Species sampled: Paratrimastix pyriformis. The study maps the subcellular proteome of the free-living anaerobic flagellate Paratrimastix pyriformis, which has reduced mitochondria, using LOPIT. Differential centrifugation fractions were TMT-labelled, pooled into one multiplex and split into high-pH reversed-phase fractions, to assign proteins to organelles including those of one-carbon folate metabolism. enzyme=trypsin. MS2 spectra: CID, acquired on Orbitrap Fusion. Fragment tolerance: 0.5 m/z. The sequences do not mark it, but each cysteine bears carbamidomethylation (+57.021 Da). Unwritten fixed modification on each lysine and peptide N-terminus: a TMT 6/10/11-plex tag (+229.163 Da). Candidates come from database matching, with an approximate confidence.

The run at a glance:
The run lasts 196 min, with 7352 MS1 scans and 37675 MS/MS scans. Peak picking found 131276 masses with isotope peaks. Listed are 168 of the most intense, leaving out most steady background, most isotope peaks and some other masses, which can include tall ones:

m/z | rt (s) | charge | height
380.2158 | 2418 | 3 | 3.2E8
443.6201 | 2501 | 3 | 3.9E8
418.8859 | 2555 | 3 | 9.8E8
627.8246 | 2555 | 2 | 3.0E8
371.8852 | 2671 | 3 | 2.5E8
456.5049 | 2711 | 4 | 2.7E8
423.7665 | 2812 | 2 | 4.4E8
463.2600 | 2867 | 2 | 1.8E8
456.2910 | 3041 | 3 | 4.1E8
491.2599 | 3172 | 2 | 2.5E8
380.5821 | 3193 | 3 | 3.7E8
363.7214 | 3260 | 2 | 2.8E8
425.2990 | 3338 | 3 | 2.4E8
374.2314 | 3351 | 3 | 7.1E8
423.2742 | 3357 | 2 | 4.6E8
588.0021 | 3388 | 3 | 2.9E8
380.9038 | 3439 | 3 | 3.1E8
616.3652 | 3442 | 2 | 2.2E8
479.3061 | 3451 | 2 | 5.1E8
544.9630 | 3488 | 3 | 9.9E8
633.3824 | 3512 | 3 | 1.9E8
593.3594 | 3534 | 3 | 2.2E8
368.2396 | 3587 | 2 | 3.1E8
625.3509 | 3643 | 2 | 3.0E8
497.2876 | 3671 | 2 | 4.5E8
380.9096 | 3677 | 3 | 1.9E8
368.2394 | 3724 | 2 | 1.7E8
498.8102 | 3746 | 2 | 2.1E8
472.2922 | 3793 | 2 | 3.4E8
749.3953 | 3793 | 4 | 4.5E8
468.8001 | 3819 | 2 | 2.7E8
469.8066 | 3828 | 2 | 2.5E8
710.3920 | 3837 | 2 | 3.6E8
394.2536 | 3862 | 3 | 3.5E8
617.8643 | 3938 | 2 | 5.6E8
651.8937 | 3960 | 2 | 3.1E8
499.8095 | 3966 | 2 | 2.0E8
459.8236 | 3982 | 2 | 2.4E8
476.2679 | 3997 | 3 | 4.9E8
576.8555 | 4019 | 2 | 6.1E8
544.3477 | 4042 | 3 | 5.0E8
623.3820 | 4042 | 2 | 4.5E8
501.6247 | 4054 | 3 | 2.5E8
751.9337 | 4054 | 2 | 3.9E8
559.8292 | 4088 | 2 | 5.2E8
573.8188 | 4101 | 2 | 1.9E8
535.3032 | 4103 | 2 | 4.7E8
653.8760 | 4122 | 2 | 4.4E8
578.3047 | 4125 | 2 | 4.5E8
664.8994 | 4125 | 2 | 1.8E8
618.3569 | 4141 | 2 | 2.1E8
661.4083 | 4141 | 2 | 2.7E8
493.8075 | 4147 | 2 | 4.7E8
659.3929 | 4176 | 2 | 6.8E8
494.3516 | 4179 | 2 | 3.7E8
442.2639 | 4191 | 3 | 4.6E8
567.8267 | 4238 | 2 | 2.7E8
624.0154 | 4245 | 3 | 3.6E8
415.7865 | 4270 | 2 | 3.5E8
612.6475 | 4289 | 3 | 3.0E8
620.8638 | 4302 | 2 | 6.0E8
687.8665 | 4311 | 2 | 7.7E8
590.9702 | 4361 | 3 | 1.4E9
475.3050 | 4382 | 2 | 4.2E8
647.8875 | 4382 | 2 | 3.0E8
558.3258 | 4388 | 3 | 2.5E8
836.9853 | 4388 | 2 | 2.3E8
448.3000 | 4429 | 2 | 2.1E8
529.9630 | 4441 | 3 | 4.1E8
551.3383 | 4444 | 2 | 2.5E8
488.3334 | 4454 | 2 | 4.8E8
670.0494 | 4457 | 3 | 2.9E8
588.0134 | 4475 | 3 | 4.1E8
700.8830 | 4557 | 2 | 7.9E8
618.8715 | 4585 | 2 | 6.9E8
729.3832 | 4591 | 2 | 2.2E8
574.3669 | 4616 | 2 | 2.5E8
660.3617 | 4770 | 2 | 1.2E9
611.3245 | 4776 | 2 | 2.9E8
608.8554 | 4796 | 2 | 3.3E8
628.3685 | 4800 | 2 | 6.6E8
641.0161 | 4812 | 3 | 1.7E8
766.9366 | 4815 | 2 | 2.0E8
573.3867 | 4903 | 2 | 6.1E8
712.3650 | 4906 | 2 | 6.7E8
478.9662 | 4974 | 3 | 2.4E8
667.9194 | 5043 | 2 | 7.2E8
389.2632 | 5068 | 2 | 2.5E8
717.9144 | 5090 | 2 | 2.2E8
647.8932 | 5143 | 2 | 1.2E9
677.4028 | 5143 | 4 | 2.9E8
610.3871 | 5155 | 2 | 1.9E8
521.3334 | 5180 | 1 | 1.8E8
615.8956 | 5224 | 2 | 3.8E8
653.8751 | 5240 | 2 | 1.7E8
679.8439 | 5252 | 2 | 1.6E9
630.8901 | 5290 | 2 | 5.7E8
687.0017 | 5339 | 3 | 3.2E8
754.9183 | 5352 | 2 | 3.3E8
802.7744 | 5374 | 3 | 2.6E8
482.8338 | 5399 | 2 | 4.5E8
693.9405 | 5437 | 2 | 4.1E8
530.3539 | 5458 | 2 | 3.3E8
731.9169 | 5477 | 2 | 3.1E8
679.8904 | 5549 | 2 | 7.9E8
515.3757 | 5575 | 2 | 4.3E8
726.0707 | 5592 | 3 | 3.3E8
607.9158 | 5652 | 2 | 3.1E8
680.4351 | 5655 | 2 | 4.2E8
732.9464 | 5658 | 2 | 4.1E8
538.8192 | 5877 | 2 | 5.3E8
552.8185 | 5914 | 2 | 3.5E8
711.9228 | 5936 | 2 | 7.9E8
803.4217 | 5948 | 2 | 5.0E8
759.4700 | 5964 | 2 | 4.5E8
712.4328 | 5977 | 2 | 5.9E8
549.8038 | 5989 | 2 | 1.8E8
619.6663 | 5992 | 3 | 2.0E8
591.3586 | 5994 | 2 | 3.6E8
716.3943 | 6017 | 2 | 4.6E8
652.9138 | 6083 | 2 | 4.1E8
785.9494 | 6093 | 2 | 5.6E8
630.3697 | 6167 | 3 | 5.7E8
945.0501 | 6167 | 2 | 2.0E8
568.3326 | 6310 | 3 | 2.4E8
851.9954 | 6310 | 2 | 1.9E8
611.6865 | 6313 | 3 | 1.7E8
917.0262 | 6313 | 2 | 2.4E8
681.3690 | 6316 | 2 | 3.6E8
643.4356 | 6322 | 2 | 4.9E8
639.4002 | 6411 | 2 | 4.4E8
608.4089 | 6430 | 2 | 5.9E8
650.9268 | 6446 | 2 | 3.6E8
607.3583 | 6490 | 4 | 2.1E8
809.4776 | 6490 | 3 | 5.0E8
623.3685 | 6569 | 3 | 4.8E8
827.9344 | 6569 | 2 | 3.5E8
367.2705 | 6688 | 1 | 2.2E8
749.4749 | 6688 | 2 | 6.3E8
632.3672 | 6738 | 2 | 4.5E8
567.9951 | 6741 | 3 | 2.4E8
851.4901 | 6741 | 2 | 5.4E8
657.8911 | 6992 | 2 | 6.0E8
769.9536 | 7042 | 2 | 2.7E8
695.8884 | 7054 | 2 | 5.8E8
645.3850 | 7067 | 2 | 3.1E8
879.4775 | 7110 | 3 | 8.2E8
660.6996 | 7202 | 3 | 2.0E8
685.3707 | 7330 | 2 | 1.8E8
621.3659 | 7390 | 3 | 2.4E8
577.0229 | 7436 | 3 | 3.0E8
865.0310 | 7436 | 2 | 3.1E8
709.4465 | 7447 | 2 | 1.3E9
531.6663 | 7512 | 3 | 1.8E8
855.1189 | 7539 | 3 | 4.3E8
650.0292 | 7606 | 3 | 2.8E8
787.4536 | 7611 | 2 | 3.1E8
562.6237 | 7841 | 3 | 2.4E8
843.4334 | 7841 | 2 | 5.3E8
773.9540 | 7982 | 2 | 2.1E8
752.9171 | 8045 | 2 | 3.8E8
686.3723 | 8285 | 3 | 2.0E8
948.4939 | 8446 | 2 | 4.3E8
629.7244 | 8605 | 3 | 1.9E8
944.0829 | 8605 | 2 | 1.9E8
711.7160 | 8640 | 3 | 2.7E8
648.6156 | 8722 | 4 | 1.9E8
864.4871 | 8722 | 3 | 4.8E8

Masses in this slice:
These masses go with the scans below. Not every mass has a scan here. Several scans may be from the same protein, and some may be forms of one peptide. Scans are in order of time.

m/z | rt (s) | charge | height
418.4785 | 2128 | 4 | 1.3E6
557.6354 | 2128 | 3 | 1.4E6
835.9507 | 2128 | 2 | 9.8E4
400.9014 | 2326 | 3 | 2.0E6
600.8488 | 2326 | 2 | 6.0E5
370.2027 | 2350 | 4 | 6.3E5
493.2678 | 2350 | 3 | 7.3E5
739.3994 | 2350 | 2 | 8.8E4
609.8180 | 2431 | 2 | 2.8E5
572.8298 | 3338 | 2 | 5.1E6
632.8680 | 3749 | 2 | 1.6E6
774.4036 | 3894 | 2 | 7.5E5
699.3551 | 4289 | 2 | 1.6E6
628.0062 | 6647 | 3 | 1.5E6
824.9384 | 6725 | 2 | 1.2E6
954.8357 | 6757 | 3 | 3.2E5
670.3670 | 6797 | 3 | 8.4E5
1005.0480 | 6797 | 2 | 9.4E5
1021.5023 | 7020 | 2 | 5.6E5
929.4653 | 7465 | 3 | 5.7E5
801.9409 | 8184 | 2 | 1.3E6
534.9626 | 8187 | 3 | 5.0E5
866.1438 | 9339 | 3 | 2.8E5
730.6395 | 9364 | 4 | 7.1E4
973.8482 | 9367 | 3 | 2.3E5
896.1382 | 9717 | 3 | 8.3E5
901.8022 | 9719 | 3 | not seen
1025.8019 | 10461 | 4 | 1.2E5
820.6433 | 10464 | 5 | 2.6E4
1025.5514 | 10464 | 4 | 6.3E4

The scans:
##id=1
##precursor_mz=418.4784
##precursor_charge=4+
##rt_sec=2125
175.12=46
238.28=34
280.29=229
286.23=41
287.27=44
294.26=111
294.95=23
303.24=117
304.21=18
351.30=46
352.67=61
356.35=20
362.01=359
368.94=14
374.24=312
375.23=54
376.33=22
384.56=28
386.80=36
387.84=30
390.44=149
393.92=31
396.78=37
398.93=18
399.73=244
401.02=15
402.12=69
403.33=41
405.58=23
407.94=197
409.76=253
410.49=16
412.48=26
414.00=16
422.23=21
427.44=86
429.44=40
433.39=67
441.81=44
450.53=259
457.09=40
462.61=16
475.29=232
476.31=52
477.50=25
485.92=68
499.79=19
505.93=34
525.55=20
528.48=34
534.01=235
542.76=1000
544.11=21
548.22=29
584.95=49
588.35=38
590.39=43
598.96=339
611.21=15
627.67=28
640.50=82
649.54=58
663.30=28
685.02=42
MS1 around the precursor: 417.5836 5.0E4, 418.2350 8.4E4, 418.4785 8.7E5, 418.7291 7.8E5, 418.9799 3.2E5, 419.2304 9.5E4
Interpreted peaks: 175.12: y1 +R; 303.24: y2 +Q; 374.24: y3 +A; 475.29: y4 +T; 588.35: y5 +L; 407.94: y7(2+) +PE; 485.92: y8(2+) +R; 287.27: b1 +G; 294.26: b3(2+) +YH; 362.01: b7(3+); 598.96: b8(2+) +L; 640.50: b9-18(2+); 534.01: y9-18(2+) or b7-17(2+); 542.76: y9(2+) or b7(2+); 375.23: y3 M+1; 476.31: y4 M+1
Peptide candidates:
#1 GYHNRPELTAQR: confident, 99%

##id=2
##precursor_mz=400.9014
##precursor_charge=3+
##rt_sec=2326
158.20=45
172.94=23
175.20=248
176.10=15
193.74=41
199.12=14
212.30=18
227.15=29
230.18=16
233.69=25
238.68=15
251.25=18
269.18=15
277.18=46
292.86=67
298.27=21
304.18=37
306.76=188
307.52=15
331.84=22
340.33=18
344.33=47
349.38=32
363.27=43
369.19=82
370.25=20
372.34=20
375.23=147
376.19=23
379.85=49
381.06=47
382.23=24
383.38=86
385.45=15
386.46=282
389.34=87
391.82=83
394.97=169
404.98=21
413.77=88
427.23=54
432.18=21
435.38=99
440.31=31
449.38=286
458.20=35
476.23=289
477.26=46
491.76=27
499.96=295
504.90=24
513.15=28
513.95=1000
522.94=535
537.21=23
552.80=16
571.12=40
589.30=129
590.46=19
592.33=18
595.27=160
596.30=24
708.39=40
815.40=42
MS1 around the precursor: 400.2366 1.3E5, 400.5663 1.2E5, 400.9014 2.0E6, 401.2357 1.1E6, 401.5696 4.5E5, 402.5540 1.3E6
Interpreted peaks: 175.20: y1 +R; 304.18: y2 +E; 375.23: y3 +A; 476.23: y4 +T; 589.30: y5 +L; 815.40: y7 +PE; 386.46: b1 +R; 306.76: b3(2+) +PE; 363.27: b4(2+) +L; 413.77: b5(2+) +T; 449.38: b6(2+) +A; 513.95: b7(2+) +E; 595.27: b3-17; 394.97: parent-18(3+); 376.19: y3 M+1; 477.26: y4 M+1; 590.46: y5 M+1; 596.30: b3-17 M+1
Peptide candidates:
#1 RPELTAER: confident, 99%

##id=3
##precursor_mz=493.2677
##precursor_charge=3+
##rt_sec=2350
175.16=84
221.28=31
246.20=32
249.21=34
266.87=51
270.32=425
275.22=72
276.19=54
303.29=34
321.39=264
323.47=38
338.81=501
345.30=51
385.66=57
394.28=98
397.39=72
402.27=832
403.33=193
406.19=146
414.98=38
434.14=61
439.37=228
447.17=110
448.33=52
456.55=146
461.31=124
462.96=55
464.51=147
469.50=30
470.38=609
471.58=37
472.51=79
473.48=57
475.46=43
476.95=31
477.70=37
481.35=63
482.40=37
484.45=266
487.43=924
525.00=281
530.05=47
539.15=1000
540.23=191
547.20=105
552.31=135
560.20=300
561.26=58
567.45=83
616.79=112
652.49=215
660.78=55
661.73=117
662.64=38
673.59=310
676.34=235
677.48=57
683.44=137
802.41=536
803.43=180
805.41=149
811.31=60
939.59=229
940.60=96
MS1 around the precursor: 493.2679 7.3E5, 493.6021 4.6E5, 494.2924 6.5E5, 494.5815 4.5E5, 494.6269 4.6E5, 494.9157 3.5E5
Interpreted peaks: 175.16: y1 +R; 246.20: y2 +A; 345.30: y3 +V; 402.27: y4 +G; 270.32: y5(2+) +H; 676.34: y6 +H; 338.81: y6(2+); 805.41: y7 +E; 447.17: b2 +GC; 560.20: b3 +L; 673.59: b4 +I; 802.41: b5 +E; 939.59: b6 +H; 470.38: b6(2+); 567.45: b8(2+) +HG; 616.79: b9(2+) +V; 652.49: b10(2+) +A; 394.28: y7-18(2+); 461.31: b6-18(2+); 539.15: y5 or b7(2+); 487.43: parent-18(3+); 561.26: b3 M+1; 677.48: y6 M+1; 803.43: b5 M+1; 940.60: b6 M+1
Peptide candidates:
#1 GCLIEHHGVAR: confident, 99%

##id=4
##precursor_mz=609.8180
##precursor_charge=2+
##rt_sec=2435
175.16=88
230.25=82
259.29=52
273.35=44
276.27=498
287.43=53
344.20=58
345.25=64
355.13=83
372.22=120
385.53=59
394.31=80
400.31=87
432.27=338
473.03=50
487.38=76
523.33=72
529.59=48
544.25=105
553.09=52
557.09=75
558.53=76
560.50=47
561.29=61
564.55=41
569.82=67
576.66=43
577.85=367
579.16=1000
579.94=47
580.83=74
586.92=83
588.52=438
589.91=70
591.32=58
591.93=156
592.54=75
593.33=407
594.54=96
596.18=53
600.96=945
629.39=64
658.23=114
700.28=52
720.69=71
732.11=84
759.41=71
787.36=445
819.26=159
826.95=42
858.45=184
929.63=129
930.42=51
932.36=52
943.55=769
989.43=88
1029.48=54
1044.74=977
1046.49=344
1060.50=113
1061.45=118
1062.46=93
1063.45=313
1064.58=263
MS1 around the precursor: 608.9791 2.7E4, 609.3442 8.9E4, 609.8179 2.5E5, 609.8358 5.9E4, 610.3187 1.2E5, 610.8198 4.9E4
Interpreted peaks: 175.16: y1 +R; 432.27: y4 +AAD; 561.29: y5 +E; 732.11: y7 +GN; 819.26: y8 +S; 932.36: y9 +L; 400.31: b2 +GL; 487.38: b3 +S; 544.25: b4 +G; 787.36: b6 +NE; 858.45: b7 +A; 929.63: b8 +A; 1044.74: b9 +D; 344.20: y3-17; 259.29: a1; 372.22: a2; 759.41: a6; 658.23: b5 or y6-17; 600.96: parent-18(2+)
Peptide candidates:
#1 GLSGNEAADR: confident, 99%

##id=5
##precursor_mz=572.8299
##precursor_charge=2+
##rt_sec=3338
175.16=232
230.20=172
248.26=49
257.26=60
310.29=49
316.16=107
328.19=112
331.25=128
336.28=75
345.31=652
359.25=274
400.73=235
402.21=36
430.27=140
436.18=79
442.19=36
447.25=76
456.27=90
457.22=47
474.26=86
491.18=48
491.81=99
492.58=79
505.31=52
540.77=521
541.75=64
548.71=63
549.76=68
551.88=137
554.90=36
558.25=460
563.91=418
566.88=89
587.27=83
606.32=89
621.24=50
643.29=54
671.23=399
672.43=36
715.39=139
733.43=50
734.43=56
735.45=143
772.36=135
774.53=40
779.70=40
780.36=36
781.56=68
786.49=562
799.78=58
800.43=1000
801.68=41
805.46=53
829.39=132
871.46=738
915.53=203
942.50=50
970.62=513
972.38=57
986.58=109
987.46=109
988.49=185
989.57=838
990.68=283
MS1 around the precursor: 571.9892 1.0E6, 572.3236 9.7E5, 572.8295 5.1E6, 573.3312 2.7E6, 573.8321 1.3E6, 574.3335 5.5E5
Interpreted peaks: 175.16: y1 +R; 345.31: y3 +AV; 474.26: y4 +E; 587.27: y5 +I; 715.39: y6 +Q; 786.49: y7 +A; 359.25: b1 +E; 430.27: b2 +A; 558.25: b3 +Q; 800.43: b5 +IE; 871.46: b6 +A; 970.62: b7 +V; 257.26: y2-17; 328.19: y3-17; 456.27: y4-18; 331.25: a1; 402.21: a2; 563.91: parent-18(2+)
Peptide candidates:
#1 EAQIEAVR: confident, 99%

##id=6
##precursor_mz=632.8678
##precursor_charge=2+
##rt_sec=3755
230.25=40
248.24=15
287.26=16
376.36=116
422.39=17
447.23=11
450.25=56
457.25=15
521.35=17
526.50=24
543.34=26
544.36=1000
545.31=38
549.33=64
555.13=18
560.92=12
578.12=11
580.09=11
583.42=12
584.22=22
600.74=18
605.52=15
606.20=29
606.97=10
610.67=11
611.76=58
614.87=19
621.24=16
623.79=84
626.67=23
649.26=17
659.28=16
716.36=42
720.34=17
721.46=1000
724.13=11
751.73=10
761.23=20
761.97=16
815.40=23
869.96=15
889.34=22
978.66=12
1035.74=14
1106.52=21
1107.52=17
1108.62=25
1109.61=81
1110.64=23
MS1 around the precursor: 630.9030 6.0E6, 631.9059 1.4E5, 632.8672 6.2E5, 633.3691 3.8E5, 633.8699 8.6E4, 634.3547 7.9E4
Interpreted peaks: 376.36: y1 +K; 544.36: y3 +PA; 716.36: y5 +GD; 815.40: y6 +V; 450.25: b2 +GY; 549.33: b3 +V; 606.20: b4 +G; 721.46: b5 +D; 889.34: b7 +PA; 526.50: y3-18; 623.79: parent-18(2+); 545.31: y3 M+1
Peptide candidates:
#1 GYVGDPAK: confident, 99%

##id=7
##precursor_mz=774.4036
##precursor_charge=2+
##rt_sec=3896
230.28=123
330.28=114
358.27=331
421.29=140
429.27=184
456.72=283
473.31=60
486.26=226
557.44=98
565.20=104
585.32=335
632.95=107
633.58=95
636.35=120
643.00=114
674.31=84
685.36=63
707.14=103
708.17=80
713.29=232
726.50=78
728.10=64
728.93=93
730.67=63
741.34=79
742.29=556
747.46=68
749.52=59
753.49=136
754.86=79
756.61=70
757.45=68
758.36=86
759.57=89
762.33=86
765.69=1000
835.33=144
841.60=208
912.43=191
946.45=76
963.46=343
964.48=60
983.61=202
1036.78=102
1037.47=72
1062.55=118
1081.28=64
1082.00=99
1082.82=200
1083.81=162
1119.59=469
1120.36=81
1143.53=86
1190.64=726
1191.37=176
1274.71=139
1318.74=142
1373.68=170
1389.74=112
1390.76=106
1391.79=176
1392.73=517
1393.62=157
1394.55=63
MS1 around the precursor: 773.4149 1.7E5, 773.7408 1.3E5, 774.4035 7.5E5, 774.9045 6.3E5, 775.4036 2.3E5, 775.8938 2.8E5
Interpreted peaks: 565.20: y4; 636.35: y5 +A; 835.33: y7 +QA; 963.46: y8 +Q; 1062.55: y9 +V; 1119.59: y10 +G; 1190.64: y11 +A; 358.27: b1 +Q; 429.27: b2 +A; 486.26: b3 +G; 585.32: b4 +V; 713.29: b5 +Q; 841.60: b6 +Q; 912.43: b7 +A; 983.61: b8 +A; 1143.53: b9 +C; 1274.71: b10 +M; 1373.68: b11 +V; 946.45: y8-17; 330.28: a1; 557.44: a4; 685.36: a5; 765.69: parent-18(2+); 964.48: y8 M+1
Peptide candidates:
#1 QAGVQQAACMVR: confident, 99%

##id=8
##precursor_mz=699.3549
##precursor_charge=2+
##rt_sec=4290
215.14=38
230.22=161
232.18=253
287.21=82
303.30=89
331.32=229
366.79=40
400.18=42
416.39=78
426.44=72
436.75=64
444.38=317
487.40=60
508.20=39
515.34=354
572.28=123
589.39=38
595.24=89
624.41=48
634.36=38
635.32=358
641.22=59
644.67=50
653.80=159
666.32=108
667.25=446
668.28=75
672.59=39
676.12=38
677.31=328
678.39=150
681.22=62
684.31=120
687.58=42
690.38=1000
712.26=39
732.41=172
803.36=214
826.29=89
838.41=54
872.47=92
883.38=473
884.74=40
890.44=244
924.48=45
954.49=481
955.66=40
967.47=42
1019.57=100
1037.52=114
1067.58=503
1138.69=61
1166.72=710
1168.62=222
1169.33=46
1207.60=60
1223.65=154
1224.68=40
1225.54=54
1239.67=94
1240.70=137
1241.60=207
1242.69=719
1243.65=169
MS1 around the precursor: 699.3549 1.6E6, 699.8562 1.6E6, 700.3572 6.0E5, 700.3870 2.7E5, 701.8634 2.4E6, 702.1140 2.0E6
Interpreted peaks: 232.18: y2 +GR; 508.20: y4 +FE; 595.24: y5 +S; 666.32: y6 +A; 826.29: y7 +C; 883.38: y8 +G; 954.49: y9 +A; 1067.58: y10 +L; 331.32: b1 +T; 444.38: b2 +L; 515.34: b3 +A; 572.28: b4 +G; 732.41: b5 +C; 803.36: b6 +A; 890.44: b7 +S; 1037.52: b8 +F; 1166.72: b9 +E; 1223.65: b10 +G; 215.14: y2-17; 426.44: b2-18; 872.47: b7-18; 1019.57: b8-18; 303.30: a1; 416.39: a2; 487.40: a3; 1138.69: a9; 690.38: parent-18(2+); 955.66: y9 M+1; 1224.68: b10 M+1
Peptide candidates:
#1 TLAGCASFEGR: confident, 99%

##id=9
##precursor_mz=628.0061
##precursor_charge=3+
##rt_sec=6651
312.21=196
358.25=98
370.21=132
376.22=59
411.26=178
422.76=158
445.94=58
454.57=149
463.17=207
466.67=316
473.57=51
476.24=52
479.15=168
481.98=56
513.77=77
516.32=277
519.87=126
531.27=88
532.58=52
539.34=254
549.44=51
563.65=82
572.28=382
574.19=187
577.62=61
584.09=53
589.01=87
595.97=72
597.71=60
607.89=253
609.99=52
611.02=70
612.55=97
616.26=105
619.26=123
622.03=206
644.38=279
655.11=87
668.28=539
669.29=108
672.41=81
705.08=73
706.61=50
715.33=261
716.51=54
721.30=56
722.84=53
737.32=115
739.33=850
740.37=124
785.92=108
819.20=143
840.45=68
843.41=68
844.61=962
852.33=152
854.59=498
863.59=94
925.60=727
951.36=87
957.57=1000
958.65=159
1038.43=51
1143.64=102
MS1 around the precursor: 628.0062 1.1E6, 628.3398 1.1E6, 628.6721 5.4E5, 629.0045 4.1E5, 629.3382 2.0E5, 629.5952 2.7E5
Interpreted peaks: 312.21: y2 +HR; 411.26: y3 +V; 539.34: y4 +Q; 668.28: y5 +E; 739.33: y6 +A; 370.21: y6(2+); 925.60: y7 +W; 463.17: y7(2+); 1038.43: y8 +L; 519.87: y8(2+); 531.27: b3 +EAT; 644.38: b4 +L; 715.33: b5 +A; 844.61: b6 +E; 957.57: b7 +L; 1143.64: b8 +W; 572.28: b8(2+); 607.89: b9(2+) +A; 672.41: b10(2+) +E; 785.92: b12(2+) +QV; 854.59: b13(2+) +H; 721.30: y6-18; 611.02: y10-18(2+); 479.15: b7(2+) or y12-18(3+); 622.03: parent-18(3+); 669.29: y5 M+1; 716.51: b5 M+1; 740.37: y6 M+1; 958.65: b7 M+1
Peptide candidates:
#1 EATLAELWAEQVHR: confident, 99%

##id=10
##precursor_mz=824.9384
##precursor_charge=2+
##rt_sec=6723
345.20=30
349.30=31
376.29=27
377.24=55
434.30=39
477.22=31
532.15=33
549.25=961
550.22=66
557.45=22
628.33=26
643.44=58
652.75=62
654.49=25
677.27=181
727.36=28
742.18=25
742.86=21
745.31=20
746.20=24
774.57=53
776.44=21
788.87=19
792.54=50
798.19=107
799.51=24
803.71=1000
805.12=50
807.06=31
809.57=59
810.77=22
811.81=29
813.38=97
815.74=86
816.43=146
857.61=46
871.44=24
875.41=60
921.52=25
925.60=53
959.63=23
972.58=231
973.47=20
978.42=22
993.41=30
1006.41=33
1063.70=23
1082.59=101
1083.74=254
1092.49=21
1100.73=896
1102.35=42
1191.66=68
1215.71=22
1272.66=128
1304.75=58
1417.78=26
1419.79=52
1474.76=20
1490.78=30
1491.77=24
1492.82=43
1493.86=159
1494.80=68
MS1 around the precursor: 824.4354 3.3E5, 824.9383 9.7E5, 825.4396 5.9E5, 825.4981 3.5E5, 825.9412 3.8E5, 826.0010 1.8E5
Interpreted peaks: 345.20: y3 +LGR; 643.44: y6 +GQL; 972.58: y9 +PTM; 1100.73: y10 +Q; 1215.71: y11 +D; 1272.66: y12 +G; 377.24: b1 +F; 434.30: b2 +G; 549.25: b3 +D; 677.27: b4 +Q; 1006.41: b7 +PTM; 1063.70: b8 +G; 1191.66: b9 +Q; 1304.75: b10 +L; 1417.78: b11 +L; 1474.76: b12 +G; 1082.59: y10-18; 1083.74: y10-17; 349.30: a1; 815.74: parent-18(2+); 550.22: b3 M+1; 973.47: y9 M+1
Peptide candidates:
#1 FGDQPTMGQLLGR: confident, 99%

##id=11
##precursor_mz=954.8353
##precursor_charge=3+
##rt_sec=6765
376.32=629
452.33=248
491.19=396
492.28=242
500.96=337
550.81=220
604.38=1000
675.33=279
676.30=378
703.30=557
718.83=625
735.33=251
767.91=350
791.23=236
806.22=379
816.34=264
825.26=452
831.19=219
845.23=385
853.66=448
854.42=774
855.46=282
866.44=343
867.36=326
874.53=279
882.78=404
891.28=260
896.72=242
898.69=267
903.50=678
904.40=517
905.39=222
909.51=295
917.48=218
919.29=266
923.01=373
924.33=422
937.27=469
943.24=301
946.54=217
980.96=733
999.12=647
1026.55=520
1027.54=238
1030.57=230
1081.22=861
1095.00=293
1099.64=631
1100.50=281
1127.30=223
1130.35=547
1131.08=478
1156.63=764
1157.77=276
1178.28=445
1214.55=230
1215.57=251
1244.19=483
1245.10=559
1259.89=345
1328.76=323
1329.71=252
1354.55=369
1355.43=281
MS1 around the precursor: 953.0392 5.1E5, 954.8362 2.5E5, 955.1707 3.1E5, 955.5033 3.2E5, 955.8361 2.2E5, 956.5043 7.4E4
Interpreted peaks: 376.32: y1 +K; 491.19: y2 +D; 604.38: y3 +L; 866.44: y5 +YV; 1026.55: y6 +C; 1214.55: y8 +ST; 1328.76: y9 +N; 854.42: y13(2+); 882.78: y14(2+) +G; 980.96: y16(2+) +PV; 1259.89: y20(2+); 903.50: b5; 452.33: b5(2+); 500.96: b6(2+) +P; 1099.64: b7 +V; 1156.63: b8 +G; 676.30: b10(2+) +PP; 767.91: b12(2+) +IA; 825.26: b13(2+) +N; 919.29: b15(2+) +ST; 999.12: b16(2+) +C; 1130.35: b18(2+) +YV; 1244.19: b20(2+) +LD; 1027.54: y6 M+1; 1100.50: b7 M+1; 1157.77: b8 M+1; 1329.71: y9 M+1
Peptide candidates:
#1 DRECIPVGPPIANSTCYVLDK: confident, 99%

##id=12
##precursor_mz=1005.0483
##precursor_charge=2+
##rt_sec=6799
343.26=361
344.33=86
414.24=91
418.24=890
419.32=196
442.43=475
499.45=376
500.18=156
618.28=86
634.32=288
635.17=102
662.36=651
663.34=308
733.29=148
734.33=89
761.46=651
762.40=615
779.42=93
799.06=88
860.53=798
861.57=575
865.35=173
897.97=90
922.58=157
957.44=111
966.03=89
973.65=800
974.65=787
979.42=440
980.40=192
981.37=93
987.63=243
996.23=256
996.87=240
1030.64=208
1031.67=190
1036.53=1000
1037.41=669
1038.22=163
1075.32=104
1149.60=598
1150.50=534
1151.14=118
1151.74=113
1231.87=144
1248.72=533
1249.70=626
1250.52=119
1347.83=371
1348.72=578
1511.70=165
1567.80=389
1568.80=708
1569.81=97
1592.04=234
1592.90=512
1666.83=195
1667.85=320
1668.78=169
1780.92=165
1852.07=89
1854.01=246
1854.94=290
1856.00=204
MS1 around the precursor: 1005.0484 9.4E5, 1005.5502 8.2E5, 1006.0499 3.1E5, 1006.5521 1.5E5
Interpreted peaks: 418.24: y4; 865.35: y9; 922.58: y10 +G; 979.42: y11 +G; 1036.53: y12 +G; 1149.60: y13 +L; 1248.72: y14 +V; 1347.83: y15 +V; 1567.80: y17 +GY; 1666.83: y18 +V; 343.26: b1 +L; 442.43: b2 +V; 499.45: b3 +G; 662.36: b4 +Y; 761.46: b5 +V; 860.53: b6 +V; 973.65: b7 +L; 1030.64: b8 +G; 1231.87: b11 +GGS; 414.24: a2; 996.23: parent-18(2+); 996.87: parent-17(2+); 419.32: y4 M+1; 663.34: b4 M+1; 980.40: y11 M+1; 1037.41: y12 M+1; 1150.50: y13 M+1
Peptide candidates:
#1 LVGYVVLGGGSSSADAATR: confident, 99%

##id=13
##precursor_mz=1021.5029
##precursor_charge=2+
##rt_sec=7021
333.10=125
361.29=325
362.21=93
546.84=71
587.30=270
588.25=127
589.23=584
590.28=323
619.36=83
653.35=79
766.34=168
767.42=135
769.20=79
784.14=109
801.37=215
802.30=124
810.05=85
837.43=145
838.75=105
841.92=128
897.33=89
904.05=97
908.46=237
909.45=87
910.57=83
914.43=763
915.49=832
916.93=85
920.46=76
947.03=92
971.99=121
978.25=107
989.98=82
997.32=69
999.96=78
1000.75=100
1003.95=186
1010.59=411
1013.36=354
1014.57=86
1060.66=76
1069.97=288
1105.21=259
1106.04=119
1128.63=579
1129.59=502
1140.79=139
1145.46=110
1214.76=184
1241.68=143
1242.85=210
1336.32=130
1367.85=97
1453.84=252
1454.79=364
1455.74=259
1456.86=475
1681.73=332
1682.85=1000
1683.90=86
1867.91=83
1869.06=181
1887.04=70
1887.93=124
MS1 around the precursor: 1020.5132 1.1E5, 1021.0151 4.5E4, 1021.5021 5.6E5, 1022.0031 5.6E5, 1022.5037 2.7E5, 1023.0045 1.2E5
Interpreted peaks: 589.23: y5; 801.37: y7 +PD; 914.43: y8 +I; 1681.73: y15; 361.29: b1 +M; 587.30: b3 +PE; 1128.63: b8; 1241.68: b9 +I; 1453.84: b11 +PD; 1867.91: b15; 333.10: a1; 362.21: b1 M+1; 588.25: b3 M+1; 802.30: y7 M+1; 1129.59: b8 M+1
Peptide candidates:
#1 MPEPTLDDIPDAEVDR: fairly confident, 90%

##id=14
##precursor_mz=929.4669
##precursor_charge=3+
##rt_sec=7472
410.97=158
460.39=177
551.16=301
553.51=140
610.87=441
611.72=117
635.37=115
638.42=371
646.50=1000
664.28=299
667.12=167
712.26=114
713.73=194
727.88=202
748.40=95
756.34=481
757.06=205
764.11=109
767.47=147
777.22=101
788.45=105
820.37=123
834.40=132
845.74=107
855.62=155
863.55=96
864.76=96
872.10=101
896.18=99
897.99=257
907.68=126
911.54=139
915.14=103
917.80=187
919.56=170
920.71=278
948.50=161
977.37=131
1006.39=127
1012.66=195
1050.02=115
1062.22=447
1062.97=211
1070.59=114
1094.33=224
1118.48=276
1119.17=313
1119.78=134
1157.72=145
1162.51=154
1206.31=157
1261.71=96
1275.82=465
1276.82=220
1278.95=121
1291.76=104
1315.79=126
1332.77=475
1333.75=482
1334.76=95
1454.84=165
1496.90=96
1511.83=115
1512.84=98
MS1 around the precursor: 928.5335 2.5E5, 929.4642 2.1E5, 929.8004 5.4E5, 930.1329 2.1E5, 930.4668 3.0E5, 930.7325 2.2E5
Interpreted peaks: 551.16: y5; 664.28: y6 +I; 834.40: y8 +AV; 948.50: y9 +N; 1275.82: y12 +PTE; 638.42: y12(2+); 1332.77: y13 +G; 667.12: y13(2+); 748.40: y14(2+) +Y; 820.37: b5; 410.97: b5(2+); 919.56: b6 +V; 460.39: b6(2+); 553.51: b7(2+) +W; 610.87: b8(2+) +D; 1291.76: b9 +A; 646.50: b9(2+); 1454.84: b10 +Y; 727.88: b10(2+); 1511.83: b11 +G; 756.34: b11(2+); 855.62: b13(2+) +PT; 977.37: b15(2+) +EN; 1012.66: b16(2+) +A; 1062.22: b17(2+) +V; 1118.48: b18(2+) +I; 1162.51: b19(2+) or y21(2+); 1276.82: y12 M+1; 1333.75: y13 M+1; 1512.84: b11 M+1
Peptide candidates:
#1 HPDLQVWDAYGPTENAVISTMGR: confident, 99%

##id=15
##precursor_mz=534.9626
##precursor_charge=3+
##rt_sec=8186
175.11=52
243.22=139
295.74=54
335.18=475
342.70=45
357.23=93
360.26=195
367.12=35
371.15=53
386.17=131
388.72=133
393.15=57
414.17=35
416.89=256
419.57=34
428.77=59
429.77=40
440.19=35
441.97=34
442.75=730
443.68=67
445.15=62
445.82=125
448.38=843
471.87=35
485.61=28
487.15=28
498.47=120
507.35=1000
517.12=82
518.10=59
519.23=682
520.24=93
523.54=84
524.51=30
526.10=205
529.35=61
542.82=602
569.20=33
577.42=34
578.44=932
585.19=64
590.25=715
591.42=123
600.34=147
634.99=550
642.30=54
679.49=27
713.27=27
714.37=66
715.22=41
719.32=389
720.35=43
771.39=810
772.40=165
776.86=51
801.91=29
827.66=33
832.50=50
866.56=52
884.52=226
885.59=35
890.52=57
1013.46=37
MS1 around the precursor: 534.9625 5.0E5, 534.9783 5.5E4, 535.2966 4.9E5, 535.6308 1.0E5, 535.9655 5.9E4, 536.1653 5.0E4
Interpreted peaks: 175.11: y1 +R; 335.18: y2 +C; 448.38: y3 +L; 519.23: y4 +A; 590.25: y5 +A; 719.32: y6 +E; 360.26: y6(2+); 832.50: y7 +I; 416.89: y7(2+); 642.30: b4; 771.39: b5 +E; 386.17: b5(2+); 884.52: b6 +I; 442.75: b6(2+); 1013.46: b7 +E; 507.35: b7(2+); 542.82: b8(2+) +A; 578.44: b9(2+) +A; 634.99: b10(2+) +L; 498.47: b7-18(2+); 520.24: y4 M+1; 591.42: y5 M+1; 720.35: y6 M+1; 772.40: b5 M+1; 885.59: b6 M+1
Peptide candidates:
#1 IELGEIEAALCR: confident, 99%

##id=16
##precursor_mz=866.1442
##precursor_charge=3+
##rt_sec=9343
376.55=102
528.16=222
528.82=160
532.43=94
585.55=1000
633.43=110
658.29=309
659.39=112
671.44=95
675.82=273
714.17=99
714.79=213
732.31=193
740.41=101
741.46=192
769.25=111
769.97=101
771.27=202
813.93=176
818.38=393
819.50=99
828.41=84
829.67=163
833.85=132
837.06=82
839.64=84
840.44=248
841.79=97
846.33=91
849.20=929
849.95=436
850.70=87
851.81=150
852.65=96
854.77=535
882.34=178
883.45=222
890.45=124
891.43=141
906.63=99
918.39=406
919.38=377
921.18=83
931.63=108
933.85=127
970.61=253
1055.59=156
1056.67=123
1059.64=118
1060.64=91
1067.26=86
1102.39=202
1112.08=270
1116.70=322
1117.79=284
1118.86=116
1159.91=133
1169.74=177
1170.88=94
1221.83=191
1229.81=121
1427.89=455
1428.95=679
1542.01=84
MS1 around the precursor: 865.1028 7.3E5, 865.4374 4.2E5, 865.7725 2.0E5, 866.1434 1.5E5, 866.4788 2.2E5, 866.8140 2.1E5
Interpreted peaks: 818.38: y7; 931.63: y8 +L; 1059.64: y9 +Q; 1116.70: y10 +G; 1229.81: y11 +L; 1427.89: y13 +PT; 714.79: y13(2+); 840.44: y15(2+) +HN; 918.39: b6; 1055.59: b7 +H; 528.16: b7(2+); 1169.74: b8 +N; 585.55: b8(2+); 769.25: b12(2+); 833.85: b13(2+) +Q; 1112.08: b18(2+); 658.29: y6 or b4; 771.27: b5 or y14(2+); 890.45: b14(2+) or a6; 819.50: y7 M+1; 1056.67: b7 M+1; 1060.64: y9 M+1; 1117.79: y10 M+1; 1170.88: b8 M+1
Peptide candidates:
#1 ALEDLFHNPTLGQLCGIIISR: confident, 99%

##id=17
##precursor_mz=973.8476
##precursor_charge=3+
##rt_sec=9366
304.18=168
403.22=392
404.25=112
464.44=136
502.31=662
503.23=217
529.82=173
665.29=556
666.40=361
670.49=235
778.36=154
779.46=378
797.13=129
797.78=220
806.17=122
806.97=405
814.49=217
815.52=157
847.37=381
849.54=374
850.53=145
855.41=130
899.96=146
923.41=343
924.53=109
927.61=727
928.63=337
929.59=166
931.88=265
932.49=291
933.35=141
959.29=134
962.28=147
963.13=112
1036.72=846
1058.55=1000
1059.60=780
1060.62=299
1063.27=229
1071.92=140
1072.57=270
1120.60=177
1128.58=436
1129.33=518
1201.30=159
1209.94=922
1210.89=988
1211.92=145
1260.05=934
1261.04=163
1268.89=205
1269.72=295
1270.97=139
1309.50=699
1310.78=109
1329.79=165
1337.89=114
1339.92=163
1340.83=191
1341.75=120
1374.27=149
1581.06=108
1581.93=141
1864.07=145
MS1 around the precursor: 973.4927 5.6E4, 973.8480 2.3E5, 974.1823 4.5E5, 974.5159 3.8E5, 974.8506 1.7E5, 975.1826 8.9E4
Interpreted peaks: 304.18: y2 +ER; 403.22: y3 +V; 502.31: y4 +V; 665.29: y5 +Y; 778.36: y6 +L; 849.54: y7 +A; 931.88: y17(2+); 814.49: b7; 927.61: b8 +I; 464.44: b8(2+); 1058.55: b9 +M; 529.82: b9(2+); 1268.89: b11 +PI; 1339.92: b12 +A; 670.49: b12(2+); 1071.92: b20(2+); 1128.58: b21(2+) +L; 1209.94: b22(2+) +Y; 404.25: y3 M+1; 503.23: y4 M+1; 850.53: y7 M+1; 928.63: b8 M+1; 1059.60: b9 M+1
Peptide candidates:
#1 ALQSAGGIMPIAGNTVDNMALYVVER: fairly confident, 90%

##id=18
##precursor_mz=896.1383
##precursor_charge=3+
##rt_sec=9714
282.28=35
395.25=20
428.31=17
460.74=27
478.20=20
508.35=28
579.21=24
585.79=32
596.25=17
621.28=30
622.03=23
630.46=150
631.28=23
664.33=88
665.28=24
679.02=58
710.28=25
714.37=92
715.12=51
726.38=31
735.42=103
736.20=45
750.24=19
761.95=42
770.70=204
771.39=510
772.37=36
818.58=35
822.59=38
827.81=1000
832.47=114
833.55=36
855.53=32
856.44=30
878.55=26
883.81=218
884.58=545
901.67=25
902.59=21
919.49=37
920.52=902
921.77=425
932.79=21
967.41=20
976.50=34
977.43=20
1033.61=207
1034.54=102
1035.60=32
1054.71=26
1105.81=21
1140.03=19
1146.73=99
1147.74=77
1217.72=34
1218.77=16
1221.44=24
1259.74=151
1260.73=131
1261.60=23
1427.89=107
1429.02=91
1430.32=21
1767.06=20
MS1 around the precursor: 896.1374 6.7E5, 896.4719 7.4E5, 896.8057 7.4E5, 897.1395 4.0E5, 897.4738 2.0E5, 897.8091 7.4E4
Interpreted peaks: 478.20: y4; 579.21: y5 +T; 710.28: y6 +M; 920.52: y8 +PI; 1033.61: y9 +L; 1146.73: y10 +L; 1217.72: y11 +A; 1427.89: y13 +PL; 714.37: y13(2+); 664.33: b4; 832.47: b6 +PA; 919.49: b7 +S; 976.50: b8 +G; 1259.74: b11 +PDA; 630.46: b11(2+); 679.02: b12(2+) +P; 735.42: b13(2+) +L; 771.39: b14(2+) +A; 827.81: b15(2+) +L; 1767.06: b16 +L; 932.79: b17(2+) +P; 1054.71: b19(2+) +IM; 726.38: b13-18(2+); 761.95: b14-18(2+); 818.58: b15-18(2+); 665.28: b4 M+1; 833.55: b6 M+1; 977.43: b8 M+1; 1034.54: y9 M+1; 1147.74: y10 M+1; 1218.77: y11 M+1; 1260.73: b11 M+1; 1429.02: y13 M+1
Peptide candidates:
#1 AFTDPASGPDAPLALLPIMTSSER: confident, 99%

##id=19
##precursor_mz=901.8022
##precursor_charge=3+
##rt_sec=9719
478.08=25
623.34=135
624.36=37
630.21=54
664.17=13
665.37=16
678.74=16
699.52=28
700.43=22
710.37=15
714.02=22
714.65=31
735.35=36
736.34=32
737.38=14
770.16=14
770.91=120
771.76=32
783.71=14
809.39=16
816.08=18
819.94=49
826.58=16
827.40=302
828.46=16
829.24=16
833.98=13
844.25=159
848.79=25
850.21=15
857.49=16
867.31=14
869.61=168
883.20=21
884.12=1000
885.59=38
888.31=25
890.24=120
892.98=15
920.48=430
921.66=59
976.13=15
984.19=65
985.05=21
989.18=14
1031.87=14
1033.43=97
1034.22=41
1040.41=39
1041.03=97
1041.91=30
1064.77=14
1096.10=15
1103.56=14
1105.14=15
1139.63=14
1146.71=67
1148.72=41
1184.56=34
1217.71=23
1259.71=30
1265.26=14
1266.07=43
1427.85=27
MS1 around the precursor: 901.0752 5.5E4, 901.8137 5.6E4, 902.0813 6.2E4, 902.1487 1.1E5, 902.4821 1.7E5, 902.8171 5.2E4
Interpreted peaks: 478.08: y4; 1259.71: b11; 735.35: b13(2+) +PL; 770.91: b14(2+) +A; 827.40: b15(2+) +L; 884.12: b16(2+) +L
Peptide candidates:
#1 AFTDPASGPDAPLALLPIM[Oxidation]TSSER picked at isotope +1: tentative, 60%

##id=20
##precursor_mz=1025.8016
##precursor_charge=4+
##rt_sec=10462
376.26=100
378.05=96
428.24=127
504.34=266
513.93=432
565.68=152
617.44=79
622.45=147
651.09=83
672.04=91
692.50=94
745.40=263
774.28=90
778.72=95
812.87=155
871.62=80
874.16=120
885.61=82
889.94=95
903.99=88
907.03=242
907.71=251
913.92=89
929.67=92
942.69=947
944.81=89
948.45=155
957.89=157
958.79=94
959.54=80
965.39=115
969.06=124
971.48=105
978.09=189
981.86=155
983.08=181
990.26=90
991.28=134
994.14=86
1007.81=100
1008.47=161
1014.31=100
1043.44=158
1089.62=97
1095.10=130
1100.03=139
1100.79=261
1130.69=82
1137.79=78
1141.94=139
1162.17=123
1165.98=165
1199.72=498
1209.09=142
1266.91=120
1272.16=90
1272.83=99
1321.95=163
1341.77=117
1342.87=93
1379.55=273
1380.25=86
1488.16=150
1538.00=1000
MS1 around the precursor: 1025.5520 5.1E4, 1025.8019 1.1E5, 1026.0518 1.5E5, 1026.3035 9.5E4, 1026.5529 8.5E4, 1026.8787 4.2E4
Interpreted peaks: 376.26: y1 +K; 504.34: y2 +Q; 617.44: y3 +I; 745.40: y4 +Q; 929.67: y6 +LA; 513.93: y7(2+) +P; 885.61: y13(2+); 1272.16: y20(2+); 1321.95: y21(2+) +V; 1379.55: y22(2+) +D; 774.28: b6; 1130.69: b10; 957.89: b17(2+); 1165.98: b21(2+); 1488.16: b26(2+); 948.45: b17-18(2+); 1100.03: b20-18(2+); 1014.31: b18-18(2+) or y25(3+)
Peptide candidates:
#1 LSGDATVGEALVDVQQTMTAIQEHSYVPLAQIQK picked at isotope +1: leaning, 75%
#2 LSGDATVGEALVDVQQTMTAIQ[Deamidated]EHSYVPLAQIQK: doubtful, 10%
Either deamidation, or the instrument picked a heavier isotope.

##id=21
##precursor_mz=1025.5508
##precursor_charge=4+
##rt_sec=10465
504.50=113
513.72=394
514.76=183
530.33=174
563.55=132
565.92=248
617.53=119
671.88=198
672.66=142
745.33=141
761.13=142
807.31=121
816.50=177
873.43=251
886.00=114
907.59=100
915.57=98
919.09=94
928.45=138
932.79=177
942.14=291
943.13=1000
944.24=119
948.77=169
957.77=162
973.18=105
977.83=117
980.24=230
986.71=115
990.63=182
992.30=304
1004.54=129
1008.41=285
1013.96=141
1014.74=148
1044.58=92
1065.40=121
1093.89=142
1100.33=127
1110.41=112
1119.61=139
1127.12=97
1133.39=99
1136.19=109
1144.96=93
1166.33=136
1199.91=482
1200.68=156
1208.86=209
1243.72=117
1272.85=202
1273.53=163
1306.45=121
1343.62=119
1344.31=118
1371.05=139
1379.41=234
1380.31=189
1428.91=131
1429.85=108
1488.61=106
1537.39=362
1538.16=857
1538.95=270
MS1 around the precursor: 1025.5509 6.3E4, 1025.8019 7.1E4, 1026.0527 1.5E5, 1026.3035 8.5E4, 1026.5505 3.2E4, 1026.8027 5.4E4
Interpreted peaks: 504.50: y2 +QK; 617.53: y3 +I; 745.33: y4 +Q; 816.50: y5 +A; 513.72: y7(2+) +PL; 563.55: y8(2+) +V; 942.14: y14(2+); 977.83: y15(2+) +A; 1093.89: y17(2+) +MT; 1379.41: y22(2+); 1428.91: y23(2+) +V; 873.43: b7; 1243.72: b11; 957.77: b17(2+); 1537.39: b27(2+)
Peptide candidates:
#1 LSGDATVGEALVDVQQTMTAIQEHSYVPLAQIQK: fairly confident, 90%

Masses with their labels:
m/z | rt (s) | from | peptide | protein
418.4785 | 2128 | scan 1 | GYHNRPELTAQR | Linear gramicidin synthase subunit C (A0ABQ8UQN4)
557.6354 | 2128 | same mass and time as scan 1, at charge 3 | GYHNRPELTAQR | Linear gramicidin synthase subunit C (A0ABQ8UQN4)
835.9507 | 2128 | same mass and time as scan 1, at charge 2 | GYHNRPELTAQR | Linear gramicidin synthase subunit C (A0ABQ8UQN4)
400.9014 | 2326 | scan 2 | RPELTAER | Linear gramicidin synthase subunit C (A0ABQ8UQN4)
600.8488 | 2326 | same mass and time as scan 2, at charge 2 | RPELTAER | Linear gramicidin synthase subunit C (A0ABQ8UQN4)
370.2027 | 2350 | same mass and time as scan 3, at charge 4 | GCLIEHHGVAR | Linear gramicidin synthase subunit C (A0ABQ8UQN4)
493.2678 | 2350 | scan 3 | GCLIEHHGVAR | Linear gramicidin synthase subunit C (A0ABQ8UQN4)
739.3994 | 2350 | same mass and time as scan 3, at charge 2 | GCLIEHHGVAR | Linear gramicidin synthase subunit C (A0ABQ8UQN4)
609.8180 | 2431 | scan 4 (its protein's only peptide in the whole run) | GLSGNEAADR | ribonuclease H (A0ABQ8ULL6) (rests on one peptide)
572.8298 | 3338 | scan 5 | EAQIEAVR | Linear gramicidin synthase subunit C (A0ABQ8UQN4)
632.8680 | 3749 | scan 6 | GYVGDPAK | Linear gramicidin synthase subunit C (A0ABQ8UQN4)
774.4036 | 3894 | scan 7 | QAGVQQAACMVR | Linear gramicidin synthase subunit C (A0ABQ8UQN4)
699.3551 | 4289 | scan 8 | TLAGCASFEGR | Linear gramicidin synthase subunit C (A0ABQ8UQN4)
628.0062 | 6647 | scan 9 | EATLAELWAEQVHR | Linear gramicidin synthase subunit C (A0ABQ8UQN4)
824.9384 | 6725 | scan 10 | FGDQPTMGQLLGR | Linear gramicidin synthase subunit C (A0ABQ8UQN4)
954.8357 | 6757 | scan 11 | DRECIPVGPPIANSTCYVLDK | Linear gramicidin synthase subunit C (A0ABQ8UQN4)
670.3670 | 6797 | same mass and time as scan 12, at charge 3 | LVGYVVLGGGSSSADAATR | Linear gramicidin synthase subunit C (A0ABQ8UQN4)
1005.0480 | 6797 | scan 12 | LVGYVVLGGGSSSADAATR | Linear gramicidin synthase subunit C (A0ABQ8UQN4)
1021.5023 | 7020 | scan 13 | MPEPTLDDIPDAEVDR | Linear gramicidin synthase subunit C (A0ABQ8UQN4)
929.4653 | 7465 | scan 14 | HPDLQVWDAYGPTENAVISTMGR | Linear gramicidin synthase subunit C (A0ABQ8UQN4)
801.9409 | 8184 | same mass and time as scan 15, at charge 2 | IELGEIEAALCR | Linear gramicidin synthase subunit C (A0ABQ8UQN4)
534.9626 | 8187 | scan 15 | IELGEIEAALCR | Linear gramicidin synthase subunit C (A0ABQ8UQN4)
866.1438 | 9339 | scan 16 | ALEDLFHNPTLGQLCGIIISR | Linear gramicidin synthase subunit C (A0ABQ8UQN4)
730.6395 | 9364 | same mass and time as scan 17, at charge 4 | ALQSAGGIMPIAGNTVDNMALYVVER | Linear gramicidin synthase subunit C (A0ABQ8UQN4)
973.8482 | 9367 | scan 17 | ALQSAGGIMPIAGNTVDNMALYVVER | Linear gramicidin synthase subunit C (A0ABQ8UQN4)
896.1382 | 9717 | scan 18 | AFTDPASGPDAPLALLPIMTSSER | Linear gramicidin synthase subunit C (A0ABQ8UQN4)
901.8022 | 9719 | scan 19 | AFTDPASGPDAPLALLPIM[Oxidation]TSSER picked at isotope +1 (uncertain) | Linear gramicidin synthase subunit C (A0ABQ8UQN4), if the peptide is right
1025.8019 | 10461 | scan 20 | LSGDATVGEALVDVQQTMTAIQEHSYVPLAQIQK picked at isotope +1 (uncertain) | Linear gramicidin synthase subunit C (A0ABQ8UQN4)
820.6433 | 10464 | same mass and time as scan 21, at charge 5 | LSGDATVGEALVDVQQTMTAIQEHSYVPLAQIQK | Linear gramicidin synthase subunit C (A0ABQ8UQN4)
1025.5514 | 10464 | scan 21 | LSGDATVGEALVDVQQTMTAIQEHSYVPLAQIQK | Linear gramicidin synthase subunit C (A0ABQ8UQN4)

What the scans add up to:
- Scans 1, 2, 3, 5, 6, 7, 8, 9, 10, 11, 12, 13, 14, 15, 16, 17, 18, 20 and 21: 18 peptides of Linear gramicidin synthase subunit C (PAPYR_2616, A0ABQ8UQN4). These scans cover residues 4374-4385, 4481-4507, 5753-5766, 6656-6666, 6723-6733, 6931-6938, 7164-7176, 7287-7310, 7618-7640, 7648-7668, 7767-7778, 10819-10852, 11339-11364, 11388-11395, 11449-11460, 11623-11643 and 11779-11794 of its 11905 residues. Scan 19 may belong here too.